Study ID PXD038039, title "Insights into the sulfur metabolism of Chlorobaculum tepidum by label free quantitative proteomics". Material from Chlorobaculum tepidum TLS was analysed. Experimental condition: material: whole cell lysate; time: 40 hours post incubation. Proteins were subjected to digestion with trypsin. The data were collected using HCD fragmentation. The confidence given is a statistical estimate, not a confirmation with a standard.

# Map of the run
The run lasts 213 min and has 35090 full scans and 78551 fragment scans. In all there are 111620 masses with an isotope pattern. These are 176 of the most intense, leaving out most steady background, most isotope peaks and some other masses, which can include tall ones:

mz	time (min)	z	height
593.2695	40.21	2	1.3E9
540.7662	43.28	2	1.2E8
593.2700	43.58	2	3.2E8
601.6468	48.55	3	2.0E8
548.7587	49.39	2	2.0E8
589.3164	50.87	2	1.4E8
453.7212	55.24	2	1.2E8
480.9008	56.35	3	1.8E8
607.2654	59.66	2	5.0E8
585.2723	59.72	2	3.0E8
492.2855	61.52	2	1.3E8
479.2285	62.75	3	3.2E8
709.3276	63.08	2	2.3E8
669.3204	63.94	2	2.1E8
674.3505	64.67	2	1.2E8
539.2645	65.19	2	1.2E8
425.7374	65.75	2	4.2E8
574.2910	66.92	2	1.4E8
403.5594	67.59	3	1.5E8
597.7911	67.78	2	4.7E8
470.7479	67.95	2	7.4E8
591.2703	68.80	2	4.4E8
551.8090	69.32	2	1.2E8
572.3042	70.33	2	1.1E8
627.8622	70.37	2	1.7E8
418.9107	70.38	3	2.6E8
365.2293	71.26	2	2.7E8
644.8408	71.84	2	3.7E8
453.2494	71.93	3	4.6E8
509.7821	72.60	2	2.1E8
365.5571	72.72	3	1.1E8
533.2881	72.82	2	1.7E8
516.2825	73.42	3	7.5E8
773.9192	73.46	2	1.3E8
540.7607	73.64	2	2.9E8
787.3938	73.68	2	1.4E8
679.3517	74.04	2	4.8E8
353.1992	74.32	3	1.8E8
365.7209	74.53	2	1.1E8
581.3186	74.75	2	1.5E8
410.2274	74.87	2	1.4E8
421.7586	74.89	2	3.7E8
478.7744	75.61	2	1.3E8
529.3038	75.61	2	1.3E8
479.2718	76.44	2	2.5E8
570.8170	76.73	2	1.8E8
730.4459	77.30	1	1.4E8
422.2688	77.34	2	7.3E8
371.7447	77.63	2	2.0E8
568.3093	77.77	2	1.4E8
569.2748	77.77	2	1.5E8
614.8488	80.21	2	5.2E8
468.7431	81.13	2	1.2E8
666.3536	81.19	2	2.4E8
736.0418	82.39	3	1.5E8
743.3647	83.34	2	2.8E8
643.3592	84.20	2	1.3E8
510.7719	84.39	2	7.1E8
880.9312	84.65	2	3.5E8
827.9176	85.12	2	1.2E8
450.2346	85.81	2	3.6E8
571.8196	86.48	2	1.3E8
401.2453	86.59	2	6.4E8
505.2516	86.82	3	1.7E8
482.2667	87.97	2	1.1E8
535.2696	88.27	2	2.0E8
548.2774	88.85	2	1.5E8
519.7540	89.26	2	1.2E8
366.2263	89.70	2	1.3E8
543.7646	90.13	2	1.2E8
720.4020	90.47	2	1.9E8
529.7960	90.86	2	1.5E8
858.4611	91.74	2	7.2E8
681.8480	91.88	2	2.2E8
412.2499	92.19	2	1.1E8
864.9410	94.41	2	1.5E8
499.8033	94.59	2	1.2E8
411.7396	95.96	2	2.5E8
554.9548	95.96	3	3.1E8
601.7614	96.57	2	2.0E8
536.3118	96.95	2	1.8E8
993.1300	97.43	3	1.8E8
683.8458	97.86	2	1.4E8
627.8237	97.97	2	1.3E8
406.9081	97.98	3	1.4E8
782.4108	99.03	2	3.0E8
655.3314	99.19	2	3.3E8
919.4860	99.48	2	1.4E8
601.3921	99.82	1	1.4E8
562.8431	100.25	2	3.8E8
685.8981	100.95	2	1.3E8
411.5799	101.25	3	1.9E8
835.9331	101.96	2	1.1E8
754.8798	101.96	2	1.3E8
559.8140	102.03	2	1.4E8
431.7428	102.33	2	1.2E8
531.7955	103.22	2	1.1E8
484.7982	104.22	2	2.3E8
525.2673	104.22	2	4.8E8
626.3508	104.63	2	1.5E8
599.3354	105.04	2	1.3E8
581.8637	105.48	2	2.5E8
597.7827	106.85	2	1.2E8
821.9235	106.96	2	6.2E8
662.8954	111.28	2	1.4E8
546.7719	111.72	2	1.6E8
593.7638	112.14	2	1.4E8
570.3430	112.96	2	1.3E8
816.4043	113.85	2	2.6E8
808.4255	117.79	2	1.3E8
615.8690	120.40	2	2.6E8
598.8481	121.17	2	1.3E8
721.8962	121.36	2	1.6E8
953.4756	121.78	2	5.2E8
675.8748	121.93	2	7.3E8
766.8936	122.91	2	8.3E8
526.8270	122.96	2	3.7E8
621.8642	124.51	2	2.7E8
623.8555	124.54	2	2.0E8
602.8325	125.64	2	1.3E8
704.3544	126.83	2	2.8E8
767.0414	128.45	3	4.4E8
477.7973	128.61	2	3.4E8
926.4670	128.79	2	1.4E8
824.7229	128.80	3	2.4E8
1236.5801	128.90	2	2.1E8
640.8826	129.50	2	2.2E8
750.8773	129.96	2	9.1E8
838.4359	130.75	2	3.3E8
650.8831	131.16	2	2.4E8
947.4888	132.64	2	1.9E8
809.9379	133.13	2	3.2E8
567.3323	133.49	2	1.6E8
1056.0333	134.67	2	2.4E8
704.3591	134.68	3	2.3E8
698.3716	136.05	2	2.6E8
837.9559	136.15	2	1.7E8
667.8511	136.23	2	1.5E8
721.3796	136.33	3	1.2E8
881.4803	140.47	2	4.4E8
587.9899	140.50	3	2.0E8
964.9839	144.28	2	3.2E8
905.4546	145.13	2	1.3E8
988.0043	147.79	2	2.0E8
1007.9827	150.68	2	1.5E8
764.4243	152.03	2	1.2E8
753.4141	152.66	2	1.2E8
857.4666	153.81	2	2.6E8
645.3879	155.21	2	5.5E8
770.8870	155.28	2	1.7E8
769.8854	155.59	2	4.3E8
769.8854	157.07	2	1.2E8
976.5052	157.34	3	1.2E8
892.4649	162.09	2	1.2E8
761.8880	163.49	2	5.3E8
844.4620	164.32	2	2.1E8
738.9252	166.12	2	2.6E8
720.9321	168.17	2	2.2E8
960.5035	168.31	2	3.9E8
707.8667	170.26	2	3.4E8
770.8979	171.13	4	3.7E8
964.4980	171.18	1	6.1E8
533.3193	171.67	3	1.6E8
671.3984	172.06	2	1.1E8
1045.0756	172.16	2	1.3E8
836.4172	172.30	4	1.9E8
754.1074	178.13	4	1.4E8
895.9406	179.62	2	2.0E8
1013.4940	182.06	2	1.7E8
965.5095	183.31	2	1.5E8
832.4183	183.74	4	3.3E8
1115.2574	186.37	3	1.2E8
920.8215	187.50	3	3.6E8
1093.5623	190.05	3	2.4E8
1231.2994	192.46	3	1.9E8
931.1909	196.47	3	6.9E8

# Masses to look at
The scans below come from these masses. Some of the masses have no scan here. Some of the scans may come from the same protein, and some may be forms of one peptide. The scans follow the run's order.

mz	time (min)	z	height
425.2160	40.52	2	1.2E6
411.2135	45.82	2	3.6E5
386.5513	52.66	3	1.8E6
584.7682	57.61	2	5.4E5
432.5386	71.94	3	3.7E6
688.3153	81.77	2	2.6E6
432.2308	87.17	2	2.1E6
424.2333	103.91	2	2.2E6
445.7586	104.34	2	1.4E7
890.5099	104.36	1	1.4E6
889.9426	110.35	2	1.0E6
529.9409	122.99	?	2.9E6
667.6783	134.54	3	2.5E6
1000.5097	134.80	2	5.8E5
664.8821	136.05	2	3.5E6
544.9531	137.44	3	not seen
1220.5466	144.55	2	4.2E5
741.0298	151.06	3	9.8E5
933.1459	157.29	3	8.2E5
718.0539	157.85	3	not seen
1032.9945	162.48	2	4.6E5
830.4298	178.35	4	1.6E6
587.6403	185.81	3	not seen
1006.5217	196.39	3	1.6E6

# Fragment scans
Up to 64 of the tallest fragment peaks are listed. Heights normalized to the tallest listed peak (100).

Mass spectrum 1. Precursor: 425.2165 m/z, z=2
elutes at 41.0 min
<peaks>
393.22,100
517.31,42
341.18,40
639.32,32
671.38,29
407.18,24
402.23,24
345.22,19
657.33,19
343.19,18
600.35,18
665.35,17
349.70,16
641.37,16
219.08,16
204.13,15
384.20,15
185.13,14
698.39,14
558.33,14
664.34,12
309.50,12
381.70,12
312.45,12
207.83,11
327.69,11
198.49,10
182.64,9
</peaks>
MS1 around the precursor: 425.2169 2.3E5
Candidate: GQM[Oxidation]ATIGR
Confidence: fair
Interpreted peaks:
<peaks>
393.22,100 <parent-CH4SO++>
517.31,42 <y5>
341.18,40 <none>
639.32,32 <none>
671.38,29 <none>
407.18,24 <none>
402.23,24 <none>
345.22,19 <y3>
657.33,19 <none>
343.19,18 <none>
600.35,18 <y6-CH4SO>
665.35,17 <none>
349.70,16 <none>
641.37,16 <none>
219.08,16 <none>
204.13,15 <none>
384.20,15 <none>
185.13,14 <none>
698.39,14 <none>
558.33,14 <none>
664.34,12 <y6>
309.50,12 <none>
381.70,12 <none>
312.45,12 <none>
207.83,11 <none>
327.69,11 <none>
198.49,10 <none>
182.64,9 <none>
</peaks>

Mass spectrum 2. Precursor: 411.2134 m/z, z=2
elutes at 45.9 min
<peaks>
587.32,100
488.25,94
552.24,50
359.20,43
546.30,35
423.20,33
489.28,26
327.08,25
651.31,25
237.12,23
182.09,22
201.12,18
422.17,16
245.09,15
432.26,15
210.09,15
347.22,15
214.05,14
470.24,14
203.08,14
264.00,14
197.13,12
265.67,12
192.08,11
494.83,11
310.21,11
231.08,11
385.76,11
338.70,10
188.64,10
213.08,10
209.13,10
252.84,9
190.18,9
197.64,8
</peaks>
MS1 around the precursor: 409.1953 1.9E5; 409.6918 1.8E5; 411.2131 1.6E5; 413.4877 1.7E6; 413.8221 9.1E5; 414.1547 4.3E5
Candidate: GLVETM[Oxidation]R
Confidence: fair
Interpreted peaks:
<peaks>
587.32,100 <y5-CH4SO>
488.25,94 <y4-CH4SO>
552.24,50 <y4>
359.20,43 <y3-CH4SO>
546.30,35 <none>
423.20,33 <y3>
489.28,26 <none>
327.08,25 <none>
651.31,25 <y5>
237.12,23 <none>
182.09,22 <none>
201.12,18 <none>
422.17,16 <none>
245.09,15 <none>
432.26,15 <none>
210.09,15 <none>
347.22,15 <none>
214.05,14 <none>
470.24,14 <none>
203.08,14 <none>
264.00,14 <none>
197.13,12 <none>
265.67,12 <none>
192.08,11 <none>
494.83,11 <none>
310.21,11 <none>
231.08,11 <none>
385.76,11 <none>
338.70,10 <none>
188.64,10 <none>
213.08,10 <none>
209.13,10 <none>
252.84,9 <none>
190.18,9 <none>
197.64,8 <none>
</peaks>

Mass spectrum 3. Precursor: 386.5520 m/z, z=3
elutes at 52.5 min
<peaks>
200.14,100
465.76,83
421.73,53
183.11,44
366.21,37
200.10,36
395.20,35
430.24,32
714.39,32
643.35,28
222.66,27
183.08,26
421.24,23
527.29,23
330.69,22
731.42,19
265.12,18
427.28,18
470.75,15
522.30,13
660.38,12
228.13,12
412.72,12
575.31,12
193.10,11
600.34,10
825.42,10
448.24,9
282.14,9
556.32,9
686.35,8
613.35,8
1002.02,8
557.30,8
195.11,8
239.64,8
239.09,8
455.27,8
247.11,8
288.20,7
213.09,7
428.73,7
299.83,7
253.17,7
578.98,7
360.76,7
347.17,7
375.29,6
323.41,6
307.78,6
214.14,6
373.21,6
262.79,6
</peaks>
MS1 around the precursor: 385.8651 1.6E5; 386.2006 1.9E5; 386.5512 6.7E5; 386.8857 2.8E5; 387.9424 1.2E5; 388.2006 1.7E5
Candidate: NLAQASEIRR
Confidence: firm
Interpreted peaks:
<peaks>
200.14,100 <a2>
465.76,83 <y8++>
421.73,53 <y7-NH3++>
183.11,44 <none>
366.21,37 <y6++>
200.10,36 <int. AQ>
395.20,35 <none>
430.24,32 <y7++>
714.39,32 <y6-NH3>
643.35,28 <y5-NH3>
222.66,27 <y3++>
183.08,26 <none>
421.24,23 <y7-H2O++>
527.29,23 <none>
330.69,22 <y5++>
731.42,19 <y6>
265.12,18 <none>
427.28,18 <y3-NH3>
470.75,15 <none>
522.30,13 <y9++>
660.38,12 <y5>
228.13,12 <b2>
412.72,12 <none>
575.31,12 <none>
193.10,11 <none>
600.34,10 <none>
825.42,10 <none>
448.24,9 <none>
282.14,9 <b3-NH3>
556.32,9 <y4-NH3>
686.35,8 <none>
613.35,8 <none>
1002.02,8 <none>
557.30,8 <none>
195.11,8 <none>
239.64,8 <none>
239.09,8 <none>
455.27,8 <none>
247.11,8 <none>
288.20,7 <none>
213.09,7 <none>
428.73,7 <none>
299.83,7 <none>
253.17,7 <none>
578.98,7 <none>
360.76,7 <none>
347.17,7 <none>
375.29,6 <none>
323.41,6 <none>
307.78,6 <none>
214.14,6 <y3-NH3++>
373.21,6 <none>
262.79,6 <none>
</peaks>

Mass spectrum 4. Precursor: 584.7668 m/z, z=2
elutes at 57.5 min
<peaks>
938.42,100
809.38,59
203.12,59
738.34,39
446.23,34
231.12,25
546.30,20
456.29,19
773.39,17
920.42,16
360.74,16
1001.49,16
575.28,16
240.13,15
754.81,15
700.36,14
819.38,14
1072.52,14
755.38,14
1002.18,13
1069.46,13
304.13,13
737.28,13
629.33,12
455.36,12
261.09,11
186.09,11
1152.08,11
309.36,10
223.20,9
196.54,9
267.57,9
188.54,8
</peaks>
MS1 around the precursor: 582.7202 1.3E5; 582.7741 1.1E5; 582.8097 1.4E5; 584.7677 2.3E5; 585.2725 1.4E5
Candidate: VMEAYEAAER
Confidence: firm
Interpreted peaks:
<peaks>
938.42,100 <y8>
809.38,59 <y7>
203.12,59 <a2>
738.34,39 <y6>
446.23,34 <y4>
231.12,25 <b2>
546.30,20 <none>
456.29,19 <none>
773.39,17 <none>
920.42,16 <y8-H2O>
360.74,16 <none>
1001.49,16 <none>
575.28,16 <y5>
240.13,15 <none>
754.81,15 <none>
700.36,14 <none>
819.38,14 <none>
1072.52,14 <none>
755.38,14 <none>
1002.18,13 <none>
1069.46,13 <y9>
304.13,13 <none>
737.28,13 <none>
629.33,12 <none>
455.36,12 <none>
261.09,11 <int. ME>
186.09,11 <none>
1152.08,11 <none>
309.36,10 <none>
223.20,9 <none>
196.54,9 <none>
267.57,9 <none>
188.54,8 <none>
</peaks>

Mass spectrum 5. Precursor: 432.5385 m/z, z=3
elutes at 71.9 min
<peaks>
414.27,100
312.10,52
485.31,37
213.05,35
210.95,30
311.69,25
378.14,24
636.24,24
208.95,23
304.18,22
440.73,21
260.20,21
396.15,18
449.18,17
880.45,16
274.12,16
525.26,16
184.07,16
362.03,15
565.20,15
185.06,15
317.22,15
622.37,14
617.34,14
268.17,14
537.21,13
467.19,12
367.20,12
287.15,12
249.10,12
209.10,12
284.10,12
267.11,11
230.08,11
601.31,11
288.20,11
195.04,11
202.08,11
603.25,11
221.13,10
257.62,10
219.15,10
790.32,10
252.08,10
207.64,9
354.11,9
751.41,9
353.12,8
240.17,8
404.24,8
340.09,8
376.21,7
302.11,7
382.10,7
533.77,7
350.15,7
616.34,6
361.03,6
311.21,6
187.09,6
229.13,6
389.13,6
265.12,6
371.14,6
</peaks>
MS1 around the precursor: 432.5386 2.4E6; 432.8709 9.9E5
Candidate: NDWEEHAPGLK
Confidence: firm
Interpreted peaks:
<peaks>
414.27,100 <y4>
312.10,52 <none>
485.31,37 <y5>
213.05,35 <b2-NH3>
210.95,30 <none>
311.69,25 <y6++>
378.14,24 <int. EEH-H2O>
636.24,24 <none>
208.95,23 <none>
304.18,22 <none>
440.73,21 <y8++>
260.20,21 <y2>
396.15,18 <int. EEH>
449.18,17 <none>
880.45,16 <y8>
274.12,16 <none>
525.26,16 <y9-NH3++>
184.07,16 <none>
362.03,15 <none>
565.20,15 <none>
185.06,15 <none>
317.22,15 <y3>
622.37,14 <y6>
617.34,14 <none>
268.17,14 <int. PGL>
537.21,13 <none>
467.19,12 <int. EEHA>
367.20,12 <y7-H2O++>
287.15,12 <none>
249.10,12 <none>
209.10,12 <none>
284.10,12 <none>
267.11,11 <none>
230.08,11 <b2>
601.31,11 <none>
288.20,11 <none>
195.04,11 <none>
202.08,11 <a2>
603.25,11 <none>
221.13,10 <none>
257.62,10 <none>
219.15,10 <none>
790.32,10 <none>
252.08,10 <none>
207.64,9 <y4++>
354.11,9 <none>
751.41,9 <y7>
353.12,8 <none>
240.17,8 <none>
404.24,8 <none>
340.09,8 <none>
376.21,7 <y7++>
302.11,7 <none>
382.10,7 <none>
533.77,7 <y9++>
350.15,7 <none>
616.34,6 <none>
361.03,6 <none>
311.21,6 <none>
187.09,6 <none>
229.13,6 <none>
389.13,6 <none>
265.12,6 <none>
371.14,6 <none>
</peaks>

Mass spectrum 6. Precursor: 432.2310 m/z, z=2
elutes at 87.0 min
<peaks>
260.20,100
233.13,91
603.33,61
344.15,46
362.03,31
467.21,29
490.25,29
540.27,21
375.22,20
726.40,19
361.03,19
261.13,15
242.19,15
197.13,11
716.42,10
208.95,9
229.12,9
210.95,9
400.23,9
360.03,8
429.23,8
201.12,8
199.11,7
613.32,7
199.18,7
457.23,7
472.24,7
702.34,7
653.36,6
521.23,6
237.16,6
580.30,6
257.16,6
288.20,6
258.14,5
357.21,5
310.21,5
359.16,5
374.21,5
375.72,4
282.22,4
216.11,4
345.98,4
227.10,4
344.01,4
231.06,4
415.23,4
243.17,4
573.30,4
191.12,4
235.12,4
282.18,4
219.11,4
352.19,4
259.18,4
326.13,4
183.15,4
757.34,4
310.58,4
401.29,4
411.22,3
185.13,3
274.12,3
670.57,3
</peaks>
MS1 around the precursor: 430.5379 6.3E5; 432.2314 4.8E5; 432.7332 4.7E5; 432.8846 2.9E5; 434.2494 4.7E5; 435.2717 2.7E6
Candidate: M[Oxidation]ILDDLK
Confidence: firm
Interpreted peaks:
<peaks>
260.20,100 <y2>
233.13,91 <a2>
603.33,61 <y5>
344.15,46 <int. LDD>
362.03,31 <none>
467.21,29 <none>
490.25,29 <y4>
540.27,21 <b5-CH4SO>
375.22,20 <y3>
726.40,19 <none>
361.03,19 <none>
261.13,15 <b2>
242.19,15 <y2-H2O>
197.13,11 <b2-CH4SO>
716.42,10 <y6>
208.95,9 <none>
229.12,9 <int. LD>
210.95,9 <none>
400.23,9 <parent-CH4SO++>
360.03,8 <none>
429.23,8 <none>
201.12,8 <int. LD-CO>
199.11,7 <none>
613.32,7 <none>
199.18,7 <none>
457.23,7 <int. ILDD>
472.24,7 <y4-H2O>
702.34,7 <none>
653.36,6 <none>
521.23,6 <none>
237.16,6 <none>
580.30,6 <none>
257.16,6 <none>
288.20,6 <none>
258.14,5 <none>
357.21,5 <y3-H2O>
310.21,5 <b3-CH4SO>
359.16,5 <none>
374.21,5 <b3>
375.72,4 <none>
282.22,4 <none>
216.11,4 <none>
345.98,4 <none>
227.10,4 <none>
344.01,4 <none>
231.06,4 <int. DD>
415.23,4 <none>
243.17,4 <y2-NH3>
573.30,4 <none>
191.12,4 <none>
235.12,4 <none>
282.18,4 <none>
219.11,4 <none>
352.19,4 <none>
259.18,4 <none>
326.13,4 <none>
183.15,4 <none>
757.34,4 <none>
310.58,4 <none>
401.29,4 <none>
411.22,3 <none>
185.13,3 <none>
274.12,3 <none>
670.57,3 <none>
</peaks>

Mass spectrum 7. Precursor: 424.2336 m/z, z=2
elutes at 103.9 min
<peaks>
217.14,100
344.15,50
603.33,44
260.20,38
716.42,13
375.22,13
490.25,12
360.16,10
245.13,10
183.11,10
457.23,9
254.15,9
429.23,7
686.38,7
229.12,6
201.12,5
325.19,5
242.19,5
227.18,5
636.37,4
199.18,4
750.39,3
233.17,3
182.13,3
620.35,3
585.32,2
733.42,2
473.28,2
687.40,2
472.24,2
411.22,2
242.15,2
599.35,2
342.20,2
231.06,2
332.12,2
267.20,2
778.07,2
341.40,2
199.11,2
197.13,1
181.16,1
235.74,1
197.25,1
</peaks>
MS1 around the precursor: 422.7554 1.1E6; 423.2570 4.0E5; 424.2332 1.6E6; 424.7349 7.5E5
Against scan 6, the neutral mass is about 15.99 Da lighter. The peaks in common include scan 6's y2, y3, y4, y5 and y6. Moved by the same mass: scan 6's b2 to 245.13.
Candidate: MILDDLK
Confidence: firm
Interpreted peaks:
<peaks>
217.14,100 <a2>
344.15,50 <int. LDD>
603.33,44 <y5>
260.20,38 <y2>
716.42,13 <y6>
375.22,13 <y3>
490.25,12 <y4>
360.16,10 <none>
245.13,10 <b2>
183.11,10 <none>
457.23,9 <int. ILDD>
254.15,9 <none>
429.23,7 <none>
686.38,7 <none>
229.12,6 <int. LD>
201.12,5 <int. LD-CO>
325.19,5 <none>
242.19,5 <y2-H2O>
227.18,5 <int. IL>
636.37,4 <none>
199.18,4 <int. IL-CO>
750.39,3 <none>
233.17,3 <none>
182.13,3 <none>
620.35,3 <none>
585.32,2 <y5-H2O>
733.42,2 <none>
473.28,2 <none>
687.40,2 <none>
472.24,2 <y4-H2O>
411.22,2 <none>
242.15,2 <none>
599.35,2 <none>
342.20,2 <int. ILD>
231.06,2 <int. DD>
332.12,2 <none>
267.20,2 <none>
778.07,2 <none>
341.40,2 <none>
199.11,2 <none>
197.13,1 <none>
181.16,1 <none>
235.74,1 <none>
197.25,1 <none>
</peaks>

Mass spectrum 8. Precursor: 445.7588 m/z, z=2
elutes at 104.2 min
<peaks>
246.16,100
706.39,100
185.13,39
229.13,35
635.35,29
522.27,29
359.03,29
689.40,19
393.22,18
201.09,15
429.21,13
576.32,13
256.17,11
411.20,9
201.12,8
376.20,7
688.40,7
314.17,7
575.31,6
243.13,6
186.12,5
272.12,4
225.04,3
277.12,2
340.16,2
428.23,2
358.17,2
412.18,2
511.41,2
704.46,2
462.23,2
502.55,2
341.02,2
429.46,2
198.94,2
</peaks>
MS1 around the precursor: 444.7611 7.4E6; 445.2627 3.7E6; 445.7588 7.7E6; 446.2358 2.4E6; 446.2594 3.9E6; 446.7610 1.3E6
Candidate: AIALEFAR
Confidence: firm
Interpreted peaks:
<peaks>
246.16,100 <y2>
706.39,100 <y6>
185.13,39 <b2>
229.13,35 <y2-NH3>
635.35,29 <y5>
522.27,29 <y4>
359.03,29 <none>
689.40,19 <none>
393.22,18 <y3>
201.09,15 <none>
429.21,13 <none>
576.32,13 <none>
256.17,11 <b3>
411.20,9 <none>
201.12,8 <none>
376.20,7 <y3-NH3>
688.40,7 <none>
314.17,7 <int. ALE>
575.31,6 <none>
243.13,6 <int. LE>
186.12,5 <none>
272.12,4 <none>
225.04,3 <none>
277.12,2 <int. EF>
340.16,2 <none>
428.23,2 <none>
358.17,2 <none>
412.18,2 <none>
511.41,2 <none>
704.46,2 <none>
462.23,2 <none>
502.55,2 <none>
341.02,2 <none>
429.46,2 <none>
198.94,2 <none>
</peaks>

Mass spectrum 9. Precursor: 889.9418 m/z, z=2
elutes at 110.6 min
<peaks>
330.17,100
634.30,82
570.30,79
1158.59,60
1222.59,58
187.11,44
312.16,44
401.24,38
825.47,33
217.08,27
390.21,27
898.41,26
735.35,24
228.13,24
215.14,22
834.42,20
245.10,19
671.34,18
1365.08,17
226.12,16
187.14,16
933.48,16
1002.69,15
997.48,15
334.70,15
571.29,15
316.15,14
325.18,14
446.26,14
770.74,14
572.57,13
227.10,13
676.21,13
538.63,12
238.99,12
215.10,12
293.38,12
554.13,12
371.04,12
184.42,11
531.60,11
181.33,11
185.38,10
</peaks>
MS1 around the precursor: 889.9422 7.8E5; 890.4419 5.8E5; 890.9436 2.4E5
Candidate: ITDVQPGAVYTPM[Oxidation]WGK
Confidence: firm
Interpreted peaks:
<peaks>
330.17,100 <b3>
634.30,82 <y5>
570.30,79 <y5-CH4SO>
1158.59,60 <y11-CH4SO>
1222.59,58 <y11>
187.11,44 <y2-NH3>
312.16,44 <b3-H2O>
401.24,38 <none>
825.47,33 <none>
217.08,27 <int. TD>
390.21,27 <y3>
898.41,26 <y7>
735.35,24 <y6>
228.13,24 <int. VQ>
215.14,22 <b2>
834.42,20 <y7-CH4SO>
245.10,19 <int. PM[Oxidation]>
671.34,18 <none>
1365.08,17 <none>
226.12,16 <int. QP>
187.14,16 <a2>
933.48,16 <y8-CH4SO>
1002.69,15 <none>
997.48,15 <y8>
334.70,15 <none>
571.29,15 <none>
316.15,14 <int. TDV>
325.18,14 <int. VQP>
446.26,14 <none>
770.74,14 <none>
572.57,13 <none>
227.10,13 <none>
676.21,13 <none>
538.63,12 <none>
238.99,12 <none>
215.10,12 <int. DV>
293.38,12 <none>
554.13,12 <none>
371.04,12 <none>
184.42,11 <none>
531.60,11 <none>
181.33,11 <none>
185.38,10 <none>
</peaks>

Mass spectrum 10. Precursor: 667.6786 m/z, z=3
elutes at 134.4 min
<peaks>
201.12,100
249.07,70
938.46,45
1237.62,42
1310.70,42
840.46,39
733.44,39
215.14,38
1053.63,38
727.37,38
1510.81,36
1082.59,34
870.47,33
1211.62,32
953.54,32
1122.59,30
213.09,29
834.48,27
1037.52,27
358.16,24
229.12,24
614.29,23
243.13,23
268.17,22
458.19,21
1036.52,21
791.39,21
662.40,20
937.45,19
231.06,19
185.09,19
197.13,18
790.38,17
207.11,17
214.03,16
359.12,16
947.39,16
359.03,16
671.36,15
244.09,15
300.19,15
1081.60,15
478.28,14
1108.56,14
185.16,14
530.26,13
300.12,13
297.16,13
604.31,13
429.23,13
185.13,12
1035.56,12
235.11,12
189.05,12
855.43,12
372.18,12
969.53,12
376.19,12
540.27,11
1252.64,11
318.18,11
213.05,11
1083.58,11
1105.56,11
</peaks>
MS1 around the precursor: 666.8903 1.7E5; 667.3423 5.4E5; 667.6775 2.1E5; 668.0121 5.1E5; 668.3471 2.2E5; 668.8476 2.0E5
Candidate: TVVEEIILRPTSGDIQDD via the M+1 peak
Confidence: good
Interpreted peaks:
<peaks>
201.12,100 <b2>
249.07,70 <y2>
938.46,45 <none>
1237.62,42 <none>
1310.70,42 <none>
840.46,39 <none>
733.44,39 <none>
215.14,38 <none>
1053.63,38 <b9>
727.37,38 <none>
1510.81,36 <b14>
1082.59,34 <none>
870.47,33 <none>
1211.62,32 <none>
953.54,32 <none>
1122.59,30 <none>
213.09,29 <none>
834.48,27 <none>
1037.52,27 <none>
358.16,24 <int. VEE>
229.12,24 <none>
614.29,23 <none>
243.13,23 <none>
268.17,22 <none>
458.19,21 <int. PTSGD>
1036.52,21 <none>
791.39,21 <none>
662.40,20 <none>
937.45,19 <none>
231.06,19 <y2-H2O>
185.09,19 <none>
197.13,18 <none>
790.38,17 <none>
207.11,17 <none>
214.03,16 <none>
359.12,16 <y3-H2O>
947.39,16 <y9>
359.03,16 <none>
671.36,15 <b6>
244.09,15 <none>
300.19,15 <b3>
1081.60,15 <none>
478.28,14 <none>
1108.56,14 <none>
185.16,14 <none>
530.26,13 <none>
300.12,13 <none>
297.16,13 <none>
604.31,13 <none>
429.23,13 <b4>
185.13,12 <none>
1035.56,12 <none>
235.11,12 <none>
189.05,12 <none>
855.43,12 <none>
372.18,12 <int. EEI>
969.53,12 <none>
376.19,12 <none>
540.27,11 <b5-H2O>
1252.64,11 <none>
318.18,11 <none>
213.05,11 <none>
1083.58,11 <none>
1105.56,11 <none>
</peaks>

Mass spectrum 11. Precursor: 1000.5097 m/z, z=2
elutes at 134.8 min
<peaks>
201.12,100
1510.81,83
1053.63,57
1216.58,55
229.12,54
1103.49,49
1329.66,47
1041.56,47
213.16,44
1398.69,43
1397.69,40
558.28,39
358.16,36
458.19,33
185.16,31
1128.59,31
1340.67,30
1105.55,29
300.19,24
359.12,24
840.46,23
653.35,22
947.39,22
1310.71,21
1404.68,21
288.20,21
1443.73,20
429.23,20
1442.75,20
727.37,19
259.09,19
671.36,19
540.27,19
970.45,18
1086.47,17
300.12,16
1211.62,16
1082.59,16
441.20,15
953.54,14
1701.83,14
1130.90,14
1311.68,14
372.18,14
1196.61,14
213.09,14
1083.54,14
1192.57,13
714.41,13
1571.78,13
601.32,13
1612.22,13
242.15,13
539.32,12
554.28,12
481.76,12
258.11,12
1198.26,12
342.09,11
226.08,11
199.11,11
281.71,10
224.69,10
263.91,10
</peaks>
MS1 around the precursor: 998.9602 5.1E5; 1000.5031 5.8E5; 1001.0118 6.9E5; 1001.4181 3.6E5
Candidate: TVVEEIILRPTSGDIQDD
Confidence: firm
Interpreted peaks:
<peaks>
201.12,100 <b2>
1510.81,83 <b14>
1053.63,57 <b9>
1216.58,55 <y11>
229.12,54 <int. VE>
1103.49,49 <y10>
1329.66,47 <y12>
1041.56,47 <none>
213.16,44 <none>
1398.69,43 <none>
1397.69,40 <none>
558.28,39 <b5>
358.16,36 <int. VEE>
458.19,33 <int. PTSGD>
185.16,31 <none>
1128.59,31 <none>
1340.67,30 <none>
1105.55,29 <none>
300.19,24 <b3>
359.12,24 <y3-H2O>
840.46,23 <none>
653.35,22 <b6-H2O>
947.39,22 <y9>
1310.71,21 <none>
1404.68,21 <none>
288.20,21 <none>
1443.73,20 <none>
429.23,20 <b4>
1442.75,20 <y13>
727.37,19 <none>
259.09,19 <int. EE>
671.36,19 <b6>
540.27,19 <b5-H2O>
970.45,18 <none>
1086.47,17 <y10-NH3>
300.12,16 <none>
1211.62,16 <none>
1082.59,16 <none>
441.20,15 <none>
953.54,14 <none>
1701.83,14 <none>
1130.90,14 <none>
1311.68,14 <none>
372.18,14 <int. EEI>
1196.61,14 <none>
213.09,14 <none>
1083.54,14 <none>
1192.57,13 <none>
714.41,13 <none>
1571.78,13 <y14>
601.32,13 <none>
1612.22,13 <none>
242.15,13 <int. IQ>
539.32,12 <none>
554.28,12 <none>
481.76,12 <none>
258.11,12 <none>
1198.26,12 <none>
342.09,11 <none>
226.08,11 <none>
199.11,11 <int. PT>
281.71,10 <none>
224.69,10 <none>
263.91,10 <none>
</peaks>

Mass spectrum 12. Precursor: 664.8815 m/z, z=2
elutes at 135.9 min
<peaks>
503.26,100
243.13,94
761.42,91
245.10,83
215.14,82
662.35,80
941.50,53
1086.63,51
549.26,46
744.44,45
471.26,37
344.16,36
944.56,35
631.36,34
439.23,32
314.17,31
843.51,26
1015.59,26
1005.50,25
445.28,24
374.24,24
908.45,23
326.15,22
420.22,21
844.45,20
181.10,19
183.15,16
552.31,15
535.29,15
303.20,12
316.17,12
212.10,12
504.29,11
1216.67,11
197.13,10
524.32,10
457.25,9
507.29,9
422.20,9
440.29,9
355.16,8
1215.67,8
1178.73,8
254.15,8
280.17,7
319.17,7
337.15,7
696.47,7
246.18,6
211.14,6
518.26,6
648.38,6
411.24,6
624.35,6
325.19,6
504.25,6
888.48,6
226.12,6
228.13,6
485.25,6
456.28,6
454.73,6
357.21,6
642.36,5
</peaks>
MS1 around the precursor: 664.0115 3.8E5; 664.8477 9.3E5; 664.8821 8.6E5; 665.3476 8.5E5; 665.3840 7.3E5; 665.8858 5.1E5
Candidate: IEAATVLWAAGVK
Confidence: firm
Interpreted peaks:
<peaks>
503.26,100 <none>
243.13,94 <b2>
761.42,91 <none>
245.10,83 <none>
215.14,82 <a2>
662.35,80 <none>
941.50,53 <none>
1086.63,51 <y11>
549.26,46 <none>
744.44,45 <y7>
471.26,37 <none>
344.16,36 <none>
944.56,35 <y9>
631.36,34 <y6>
439.23,32 <none>
314.17,31 <b3>
843.51,26 <y8>
1015.59,26 <y10>
1005.50,25 <none>
445.28,24 <y5>
374.24,24 <y4>
908.45,23 <none>
326.15,22 <none>
420.22,21 <none>
844.45,20 <none>
181.10,19 <none>
183.15,16 <none>
552.31,15 <none>
535.29,15 <none>
303.20,12 <y3>
316.17,12 <none>
212.10,12 <none>
504.29,11 <none>
1216.67,11 <y12 isotope>
197.13,10 <none>
524.32,10 <none>
457.25,9 <none>
507.29,9 <none>
422.20,9 <none>
440.29,9 <none>
355.16,8 <none>
1215.67,8 <y12>
1178.73,8 <none>
254.15,8 <none>
280.17,7 <none>
319.17,7 <none>
337.15,7 <none>
696.47,7 <none>
246.18,6 <y2>
211.14,6 <none>
518.26,6 <none>
648.38,6 <none>
411.24,6 <none>
624.35,6 <none>
325.19,6 <none>
504.25,6 <none>
888.48,6 <none>
226.12,6 <none>
228.13,6 <int. AGV>
485.25,6 <none>
456.28,6 <none>
454.73,6 <none>
357.21,6 <y4-NH3>
642.36,5 <none>
</peaks>

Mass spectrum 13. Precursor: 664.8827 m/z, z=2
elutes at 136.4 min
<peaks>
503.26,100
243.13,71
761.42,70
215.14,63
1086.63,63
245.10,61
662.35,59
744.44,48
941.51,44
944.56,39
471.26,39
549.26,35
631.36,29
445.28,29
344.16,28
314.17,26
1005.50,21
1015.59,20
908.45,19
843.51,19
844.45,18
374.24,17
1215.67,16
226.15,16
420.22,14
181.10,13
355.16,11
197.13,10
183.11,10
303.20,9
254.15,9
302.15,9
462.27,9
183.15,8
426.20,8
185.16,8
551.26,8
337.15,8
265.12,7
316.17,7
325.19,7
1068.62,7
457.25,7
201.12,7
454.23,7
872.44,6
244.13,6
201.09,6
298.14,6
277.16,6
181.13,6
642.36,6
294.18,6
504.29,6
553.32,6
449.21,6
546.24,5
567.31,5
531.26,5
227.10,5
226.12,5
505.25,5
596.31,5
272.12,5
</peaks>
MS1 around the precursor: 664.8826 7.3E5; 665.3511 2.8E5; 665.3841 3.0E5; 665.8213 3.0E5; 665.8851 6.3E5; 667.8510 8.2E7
The same precursor as scan 12. Shared peaks include scan 12's y5, y6, y7, y8, y9, y10, y11 and y12.
Candidate: IEAATVLWAAGVK
Confidence: firm
Interpreted peaks:
<peaks>
503.26,100 <none>
243.13,71 <b2>
761.42,70 <none>
215.14,63 <a2>
1086.63,63 <y11>
245.10,61 <none>
662.35,59 <none>
744.44,48 <y7>
941.51,44 <none>
944.56,39 <y9>
471.26,39 <none>
549.26,35 <none>
631.36,29 <y6>
445.28,29 <y5>
344.16,28 <none>
314.17,26 <b3>
1005.50,21 <none>
1015.59,20 <y10>
908.45,19 <none>
843.51,19 <y8>
844.45,18 <none>
374.24,17 <y4>
1215.67,16 <y12>
226.15,16 <none>
420.22,14 <none>
181.10,13 <none>
355.16,11 <none>
197.13,10 <none>
183.11,10 <none>
303.20,9 <y3>
254.15,9 <none>
302.15,9 <none>
462.27,9 <none>
183.15,8 <none>
426.20,8 <none>
185.16,8 <none>
551.26,8 <none>
337.15,8 <none>
265.12,7 <none>
316.17,7 <none>
325.19,7 <none>
1068.62,7 <y11-H2O>
457.25,7 <none>
201.12,7 <none>
454.23,7 <none>
872.44,6 <none>
244.13,6 <int. AAT>
201.09,6 <none>
298.14,6 <none>
277.16,6 <none>
181.13,6 <none>
642.36,6 <none>
294.18,6 <none>
504.29,6 <none>
553.32,6 <none>
449.21,6 <none>
546.24,5 <none>
567.31,5 <b6-H2O>
531.26,5 <none>
227.10,5 <none>
226.12,5 <int. AAT-H2O>
505.25,5 <none>
596.31,5 <none>
272.12,5 <int. EAA>
</peaks>

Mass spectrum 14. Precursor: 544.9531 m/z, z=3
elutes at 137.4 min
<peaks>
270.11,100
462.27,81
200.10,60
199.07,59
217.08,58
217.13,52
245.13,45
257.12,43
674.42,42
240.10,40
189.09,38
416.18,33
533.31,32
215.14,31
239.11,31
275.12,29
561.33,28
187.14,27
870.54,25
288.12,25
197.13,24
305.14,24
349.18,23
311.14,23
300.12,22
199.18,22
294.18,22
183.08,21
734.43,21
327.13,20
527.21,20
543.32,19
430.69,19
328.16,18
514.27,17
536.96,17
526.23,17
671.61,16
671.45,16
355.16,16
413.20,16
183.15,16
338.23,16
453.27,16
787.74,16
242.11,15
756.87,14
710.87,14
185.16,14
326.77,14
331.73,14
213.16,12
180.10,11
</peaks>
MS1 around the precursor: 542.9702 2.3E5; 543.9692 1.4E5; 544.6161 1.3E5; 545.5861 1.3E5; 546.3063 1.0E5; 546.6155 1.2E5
Candidate: HHPDFEPVLVLSSR
Confidence: firm
Interpreted peaks:
<peaks>
270.11,100 <none>
462.27,81 <y4>
200.10,60 <none>
199.07,59 <none>
217.08,58 <none>
217.13,52 <none>
245.13,45 <none>
257.12,43 <none>
674.42,42 <y6>
240.10,40 <none>
189.09,38 <none>
416.18,33 <none>
533.31,32 <none>
215.14,31 <none>
239.11,31 <none>
275.12,29 <b2>
561.33,28 <y5>
187.14,27 <none>
870.54,25 <y8>
288.12,25 <none>
197.13,24 <none>
305.14,24 <none>
349.18,23 <y3>
311.14,23 <none>
300.12,22 <none>
199.18,22 <none>
294.18,22 <none>
183.08,21 <none>
734.43,21 <none>
327.13,20 <none>
527.21,20 <none>
543.32,19 <y5-H2O>
430.69,19 <b7++>
328.16,18 <none>
514.27,17 <none>
536.96,17 <none>
526.23,17 <none>
671.61,16 <none>
671.45,16 <none>
355.16,16 <none>
413.20,16 <none>
183.15,16 <none>
338.23,16 <none>
453.27,16 <none>
787.74,16 <none>
242.11,15 <none>
756.87,14 <none>
710.87,14 <none>
185.16,14 <none>
326.77,14 <none>
331.73,14 <none>
213.16,12 <none>
180.10,11 <none>
</peaks>

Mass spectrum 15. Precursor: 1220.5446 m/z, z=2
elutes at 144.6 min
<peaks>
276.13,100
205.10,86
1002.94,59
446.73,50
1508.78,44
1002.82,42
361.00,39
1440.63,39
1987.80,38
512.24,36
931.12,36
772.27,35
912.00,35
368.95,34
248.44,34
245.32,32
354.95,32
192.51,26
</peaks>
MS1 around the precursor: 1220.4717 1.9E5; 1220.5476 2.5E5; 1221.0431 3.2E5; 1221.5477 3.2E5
Candidate: FGALSDLTEEDFDYTM[Oxidation]NTNLK
Confidence: tentative
Interpreted peaks:
<peaks>
276.13,100 <b3>
205.10,86 <b2>
1002.94,59 <none>
446.73,50 <none>
1508.78,44 <none>
1002.82,42 <none>
361.00,39 <none>
1440.63,39 <b13>
1987.80,38 <none>
512.24,36 <none>
931.12,36 <none>
772.27,35 <none>
912.00,35 <none>
368.95,34 <none>
248.44,34 <none>
245.32,32 <none>
354.95,32 <none>
192.51,26 <none>
</peaks>

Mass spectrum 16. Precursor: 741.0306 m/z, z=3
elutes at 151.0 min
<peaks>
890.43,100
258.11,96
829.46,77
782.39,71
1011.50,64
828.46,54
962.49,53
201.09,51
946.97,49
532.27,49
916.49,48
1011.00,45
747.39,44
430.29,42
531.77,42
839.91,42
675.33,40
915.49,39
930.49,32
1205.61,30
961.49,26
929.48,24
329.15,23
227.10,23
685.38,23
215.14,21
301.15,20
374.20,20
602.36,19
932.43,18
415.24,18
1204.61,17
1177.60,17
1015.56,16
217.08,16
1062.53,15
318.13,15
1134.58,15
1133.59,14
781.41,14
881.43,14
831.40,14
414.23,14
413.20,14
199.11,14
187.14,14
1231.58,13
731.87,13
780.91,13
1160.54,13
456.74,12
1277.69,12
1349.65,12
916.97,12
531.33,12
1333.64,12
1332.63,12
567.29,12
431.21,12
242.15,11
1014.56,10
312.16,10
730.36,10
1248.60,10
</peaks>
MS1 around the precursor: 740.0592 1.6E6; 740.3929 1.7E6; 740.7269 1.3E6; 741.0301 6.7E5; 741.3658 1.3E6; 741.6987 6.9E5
Candidate: AEGALTDTITADISDMADVRR
Confidence: firm
Interpreted peaks:
<peaks>
890.43,100 <y16++>
258.11,96 <b3>
829.46,77 <none>
782.39,71 <y14++>
1011.50,64 <y19++ isotope>
828.46,54 <none>
962.49,53 <none>
201.09,51 <b2>
946.97,49 <y17++>
532.27,49 <y9++ isotope>
916.49,48 <none>
1011.00,45 <y19++>
747.39,44 <y6>
430.29,42 <y3>
531.77,42 <y9++>
839.91,42 <y15++>
675.33,40 <y12++>
915.49,39 <none>
930.49,32 <none>
1205.61,30 <none>
961.49,26 <none>
929.48,24 <none>
329.15,23 <b4>
227.10,23 <none>
685.38,23 <none>
215.14,21 <int. LT>
301.15,20 <a4>
374.20,20 <y6++>
602.36,19 <none>
932.43,18 <y8-NH3>
415.24,18 <none>
1204.61,17 <none>
1177.60,17 <none>
1015.56,16 <none>
217.08,16 <int. TD>
1062.53,15 <y9>
318.13,15 <int. TDT>
1134.58,15 <none>
1133.59,14 <none>
781.41,14 <none>
881.43,14 <y16-H2O++>
831.40,14 <y15-NH3++>
414.23,14 <none>
413.20,14 <none>
199.11,14 <none>
187.14,14 <int. LT-CO>
1231.58,13 <y11-NH3>
731.87,13 <y13++>
780.91,13 <none>
1160.54,13 <y10-NH3>
456.74,12 <none>
1277.69,12 <none>
1349.65,12 <y12>
916.97,12 <none>
531.33,12 <none>
1333.64,12 <y12-NH3 isotope>
1332.63,12 <y12-NH3>
567.29,12 <none>
431.21,12 <int. LTDT>
242.15,11 <int. GAL>
1014.56,10 <none>
312.16,10 <none>
730.36,10 <y6-NH3>
1248.60,10 <y11>
</peaks>
Apparently also in the isolation window: AGARPFLSEFGAVSPEAAATLR (3+, m/z 740.06): y5 531.33, y6 602.36, y8 828.46, y9 915.49, b9 929.48, y10 1014.56, b12 1204.61

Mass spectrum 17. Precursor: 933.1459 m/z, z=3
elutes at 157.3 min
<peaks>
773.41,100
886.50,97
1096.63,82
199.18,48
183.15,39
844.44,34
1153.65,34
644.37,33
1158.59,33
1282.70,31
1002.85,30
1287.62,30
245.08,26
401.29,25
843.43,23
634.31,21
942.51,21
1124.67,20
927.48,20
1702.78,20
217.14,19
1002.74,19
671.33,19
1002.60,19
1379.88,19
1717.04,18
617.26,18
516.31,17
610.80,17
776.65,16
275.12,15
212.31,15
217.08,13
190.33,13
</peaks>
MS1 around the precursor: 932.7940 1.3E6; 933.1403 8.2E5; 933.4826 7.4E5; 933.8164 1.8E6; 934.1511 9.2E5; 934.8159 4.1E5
Candidate: LIGATSHYVTDELDEGPIIEQDIIR
Confidence: firm
Interpreted peaks:
<peaks>
773.41,100 <y6>
886.50,97 <y7>
1096.63,82 <y9>
199.18,48 <a2>
183.15,39 <none>
844.44,34 <none>
1153.65,34 <y10>
644.37,33 <y5>
1158.59,33 <b11>
1282.70,31 <y11>
1002.85,30 <none>
1287.62,30 <b12>
245.08,26 <int. DE>
401.29,25 <y3>
843.43,23 <b8>
634.31,21 <none>
942.51,21 <b9>
1124.67,20 <none>
927.48,20 <none>
1702.78,20 <none>
217.14,19 <none>
1002.74,19 <none>
671.33,19 <none>
1002.60,19 <none>
1379.88,19 <none>
1717.04,18 <none>
617.26,18 <none>
516.31,17 <y4>
610.80,17 <none>
776.65,16 <none>
275.12,15 <none>
212.31,15 <none>
217.08,13 <int. TD>
190.33,13 <none>
</peaks>

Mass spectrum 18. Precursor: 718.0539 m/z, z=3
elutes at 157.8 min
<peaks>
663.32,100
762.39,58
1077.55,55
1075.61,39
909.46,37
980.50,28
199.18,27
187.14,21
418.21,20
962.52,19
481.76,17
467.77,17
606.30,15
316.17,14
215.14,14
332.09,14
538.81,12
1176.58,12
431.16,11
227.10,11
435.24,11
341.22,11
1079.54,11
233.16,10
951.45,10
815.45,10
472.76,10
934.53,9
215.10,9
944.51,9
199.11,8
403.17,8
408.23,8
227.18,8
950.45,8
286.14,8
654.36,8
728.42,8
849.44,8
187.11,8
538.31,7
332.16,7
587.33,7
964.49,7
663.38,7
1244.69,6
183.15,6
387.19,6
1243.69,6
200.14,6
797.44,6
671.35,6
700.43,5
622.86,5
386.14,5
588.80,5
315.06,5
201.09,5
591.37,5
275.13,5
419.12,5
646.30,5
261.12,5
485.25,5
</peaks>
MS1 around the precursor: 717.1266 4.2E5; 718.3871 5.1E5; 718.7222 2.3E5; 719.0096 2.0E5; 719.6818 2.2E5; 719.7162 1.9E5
Candidate: IINIHHSFLPAFVGGNPYR
Confidence: firm
Interpreted peaks:
<peaks>
663.32,100 <y6>
762.39,58 <y7>
1077.55,55 <y10>
1075.61,39 <b9>
909.46,37 <y8>
980.50,28 <y9>
199.18,27 <a2>
187.14,21 <none>
418.21,20 <y3-NH3>
962.52,19 <b8>
481.76,17 <b8++>
467.77,17 <none>
606.30,15 <y5>
316.17,14 <int. PAF>
215.14,14 <none>
332.09,14 <none>
538.81,12 <none>
1176.58,12 <none>
431.16,11 <none>
227.10,11 <none>
435.24,11 <y3>
341.22,11 <b3>
1079.54,11 <none>
233.16,10 <none>
951.45,10 <none>
815.45,10 <b7>
472.76,10 <b8-H2O++>
934.53,9 <a8>
215.10,9 <none>
944.51,9 <b8-H2O>
199.11,8 <none>
403.17,8 <none>
408.23,8 <b7++>
227.18,8 <b2>
950.45,8 <none>
286.14,8 <none>
654.36,8 <none>
728.42,8 <b6>
849.44,8 <none>
187.11,8 <none>
538.31,7 <b9++>
332.16,7 <y6++>
587.33,7 <none>
964.49,7 <none>
663.38,7 <none>
1244.69,6 <b11 isotope>
183.15,6 <none>
387.19,6 <none>
1243.69,6 <b11>
200.14,6 <none>
797.44,6 <b7-H2O>
671.35,6 <none>
700.43,5 <none>
622.86,5 <none>
386.14,5 <none>
588.80,5 <none>
315.06,5 <none>
201.09,5 <none>
591.37,5 <b5>
275.13,5 <int. HH>
419.12,5 <none>
646.30,5 <y6-NH3>
261.12,5 <int. PY>
485.25,5 <int. HSFL>
</peaks>

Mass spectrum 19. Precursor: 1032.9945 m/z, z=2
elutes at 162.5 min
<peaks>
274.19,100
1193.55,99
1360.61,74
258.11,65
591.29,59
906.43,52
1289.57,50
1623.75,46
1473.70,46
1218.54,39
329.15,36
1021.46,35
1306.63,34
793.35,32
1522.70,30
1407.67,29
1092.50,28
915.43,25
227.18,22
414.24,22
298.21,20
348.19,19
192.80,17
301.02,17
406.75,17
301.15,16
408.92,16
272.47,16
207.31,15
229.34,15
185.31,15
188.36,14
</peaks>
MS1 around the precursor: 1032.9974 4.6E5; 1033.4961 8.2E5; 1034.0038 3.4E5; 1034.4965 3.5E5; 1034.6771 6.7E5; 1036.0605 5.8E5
Against scan 16, the neutral mass is about 156.10 Da lighter. Shared peaks include scan 16's b3 and b4. Shifted by that mass: scan 16's y3 to 274.19 (y2 here), y6 to 591.29 (y5 here), y9 to 906.43 (y8 here), y11 to 1092.50 (y10 here), y12 to 1193.55 (y11 here).
Candidate: AEGALTDTITADISDMADVR
Confidence: firm
Interpreted peaks:
<peaks>
274.19,100 <y2>
1193.55,99 <y11>
1360.61,74 <none>
258.11,65 <b3>
591.29,59 <y5>
906.43,52 <y8>
1289.57,50 <none>
1623.75,46 <y15>
1473.70,46 <none>
1218.54,39 <none>
329.15,36 <b4>
1021.46,35 <y9>
1306.63,34 <y12>
793.35,32 <y7>
1522.70,30 <y14>
1407.67,29 <y13>
1092.50,28 <y10>
915.43,25 <none>
227.18,22 <none>
414.24,22 <none>
298.21,20 <none>
348.19,19 <none>
192.80,17 <none>
301.02,17 <none>
406.75,17 <none>
301.15,16 <a4>
408.92,16 <none>
272.47,16 <none>
207.31,15 <none>
229.34,15 <none>
185.31,15 <none>
188.36,14 <none>
</peaks>

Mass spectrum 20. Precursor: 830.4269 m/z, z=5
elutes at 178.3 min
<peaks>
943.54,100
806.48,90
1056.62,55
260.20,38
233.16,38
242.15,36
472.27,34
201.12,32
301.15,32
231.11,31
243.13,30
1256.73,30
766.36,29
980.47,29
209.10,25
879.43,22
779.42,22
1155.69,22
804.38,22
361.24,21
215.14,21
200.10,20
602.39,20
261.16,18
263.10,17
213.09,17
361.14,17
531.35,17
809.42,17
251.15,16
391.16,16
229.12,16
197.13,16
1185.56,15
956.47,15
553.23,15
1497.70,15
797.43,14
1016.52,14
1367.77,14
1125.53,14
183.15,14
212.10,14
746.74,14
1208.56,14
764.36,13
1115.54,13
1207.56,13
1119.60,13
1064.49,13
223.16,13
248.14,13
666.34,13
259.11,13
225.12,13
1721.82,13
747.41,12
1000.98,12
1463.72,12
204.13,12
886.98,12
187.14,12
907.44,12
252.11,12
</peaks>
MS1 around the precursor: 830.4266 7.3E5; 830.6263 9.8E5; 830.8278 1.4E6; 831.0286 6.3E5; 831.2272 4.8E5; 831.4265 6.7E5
Candidate: not identified
Some peaks fit a peptide that may have been co-isolated: TAQFDLENLHNNTELGIHAASVGGSWQTVIHGFAGLTLK (5+, m/z 830.22): y2 260.20, b3 301.15, y3 361.24, y5 531.35, y6 602.39, y8 806.48, y9 943.54, y10 1056.62, y11 1155.69, y12 1256.73

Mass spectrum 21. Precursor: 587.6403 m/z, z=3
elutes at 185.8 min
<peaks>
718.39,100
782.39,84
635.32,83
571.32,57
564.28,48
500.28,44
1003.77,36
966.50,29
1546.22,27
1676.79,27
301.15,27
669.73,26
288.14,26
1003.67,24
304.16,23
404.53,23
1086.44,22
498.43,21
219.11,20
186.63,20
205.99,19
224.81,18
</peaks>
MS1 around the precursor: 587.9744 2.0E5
Candidate: GTFFLTQALFALM[Oxidation]ER
Confidence: good
Interpreted peaks:
<peaks>
718.39,100 <y6-CH4SO>
782.39,84 <y6>
635.32,83 <y5>
571.32,57 <y5-CH4SO>
564.28,48 <y4>
500.28,44 <y4-CH4SO>
1003.77,36 <none>
966.50,29 <y8>
1546.22,27 <none>
1676.79,27 <none>
301.15,27 <int. TQA>
669.73,26 <none>
288.14,26 <b3-H2O>
1003.67,24 <none>
304.16,23 <y2>
404.53,23 <none>
1086.44,22 <none>
498.43,21 <none>
219.11,20 <none>
186.63,20 <none>
205.99,19 <none>
224.81,18 <none>
</peaks>

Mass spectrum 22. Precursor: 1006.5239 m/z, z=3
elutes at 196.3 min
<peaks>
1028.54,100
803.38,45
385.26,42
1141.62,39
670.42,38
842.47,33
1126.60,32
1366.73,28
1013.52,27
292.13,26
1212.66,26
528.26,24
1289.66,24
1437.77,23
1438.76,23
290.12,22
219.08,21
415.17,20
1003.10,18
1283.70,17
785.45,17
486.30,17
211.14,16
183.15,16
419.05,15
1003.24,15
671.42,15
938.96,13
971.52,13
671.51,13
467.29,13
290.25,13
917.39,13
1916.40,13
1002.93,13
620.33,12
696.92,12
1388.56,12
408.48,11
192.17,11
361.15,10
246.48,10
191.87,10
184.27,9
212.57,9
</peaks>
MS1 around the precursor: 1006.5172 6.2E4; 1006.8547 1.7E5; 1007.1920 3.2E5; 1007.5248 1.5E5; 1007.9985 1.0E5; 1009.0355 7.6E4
Candidate: NYHLFQPLLYQVAM[Oxidation]AALGEGDIATPLR
Confidence: firm
Interpreted peaks:
<peaks>
1028.54,100 <y10>
803.38,45 <b6>
385.26,42 <y3>
1141.62,39 <y11>
670.42,38 <y6>
842.47,33 <y8>
1126.60,32 <b9>
1366.73,28 <y14-CH4SO>
1013.52,27 <b8>
292.13,26 <int. YQ>
1212.66,26 <y12>
528.26,24 <b4>
1289.66,24 <b10>
1437.77,23 <y15-CH4SO>
1438.76,23 <none>
290.12,22 <int. AM[Oxidation]A>
219.08,21 <int. AM[Oxidation]>
415.17,20 <b3>
1003.10,18 <none>
1283.70,17 <y13>
785.45,17 <y7>
486.30,17 <y4>
211.14,16 <int. PL>
183.15,16 <int. PL-CO>
419.05,15 <none>
1003.24,15 <none>
671.42,15 <none>
938.96,13 <none>
971.52,13 <y9>
671.51,13 <none>
467.29,13 <none>
290.25,13 <none>
917.39,13 <none>
1916.40,13 <none>
1002.93,13 <none>
620.33,12 <none>
696.92,12 <none>
1388.56,12 <none>
408.48,11 <none>
192.17,11 <none>
361.15,10 <int. AM[Oxidation]AA>
246.48,10 <none>
191.87,10 <none>
184.27,9 <none>
212.57,9 <none>
</peaks>

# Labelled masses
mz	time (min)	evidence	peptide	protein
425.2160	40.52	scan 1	GQM[Oxidation]ATIGR (uncertain)	ndh, if the peptide is right
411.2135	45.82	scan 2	GLVETM[Oxidation]R (uncertain)	CT0609, if the peptide is right
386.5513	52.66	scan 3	NLAQASEIRR	ndh
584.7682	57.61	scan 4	VMEAYEAAER	ndh
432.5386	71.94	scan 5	NDWEEHAPGLK	ndh
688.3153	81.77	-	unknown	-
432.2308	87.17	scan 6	M[Oxidation]ILDDLK	ndh
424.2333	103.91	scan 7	MILDDLK	ndh
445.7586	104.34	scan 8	AIALEFAR	CT0609
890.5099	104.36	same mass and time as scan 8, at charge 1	AIALEFAR	CT0609
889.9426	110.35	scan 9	ITDVQPGAVYTPM[Oxidation]WGK	CT0609
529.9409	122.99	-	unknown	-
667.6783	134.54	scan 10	TVVEEIILRPTSGDIQDD via the M+1 peak	CT0609
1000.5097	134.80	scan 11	TVVEEIILRPTSGDIQDD	CT0609
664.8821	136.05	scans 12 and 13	IEAATVLWAAGVK	ndh
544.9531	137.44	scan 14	HHPDFEPVLVLSSR	CT0609
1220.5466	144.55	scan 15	FGALSDLTEEDFDYTM[Oxidation]NTNLK (uncertain)	CT0609, if the peptide is right
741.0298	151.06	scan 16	AEGALTDTITADISDMADVRR	CT0609
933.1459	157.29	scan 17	LIGATSHYVTDELDEGPIIEQDIIR	purU
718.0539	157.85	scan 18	IINIHHSFLPAFVGGNPYR	purU
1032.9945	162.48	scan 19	AEGALTDTITADISDMADVR	CT0609
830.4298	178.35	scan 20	unknown	-
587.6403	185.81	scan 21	GTFFLTQALFALM[Oxidation]ER	CT0609
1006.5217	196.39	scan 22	NYHLFQPLLYQVAM[Oxidation]AALGEGDIATPLR	ndh

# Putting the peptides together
- Scans 3, 4, 5, 6, 7, 12, 13 and 22: 6 peptides of NADH:ubiquinone reductase (non-electrogenic) (ndh, Q8KFF8). These scans cover residues 36-62, 114-134, 136-145, 249-261 and 327-333 of its 430 residues. Scan 1 may belong here too.
- Scans 8, 9, 10, 11, 14, 16, 19 and 21: 7 peptides of Sepiapterin reductase (CT0609, Q8KES3). These scans cover residues 17-24, 28-41, 55-75, 120-134, 183-198 and 227-244 of its 244 residues. Scans 2 and 15 may belong here too.
- Scans 17 and 18: 2 peptides of Formyltetrahydrofolate deformylase (purU, Q8KBG2). These scans cover residues 193-211 and 220-244 of its 289 residues.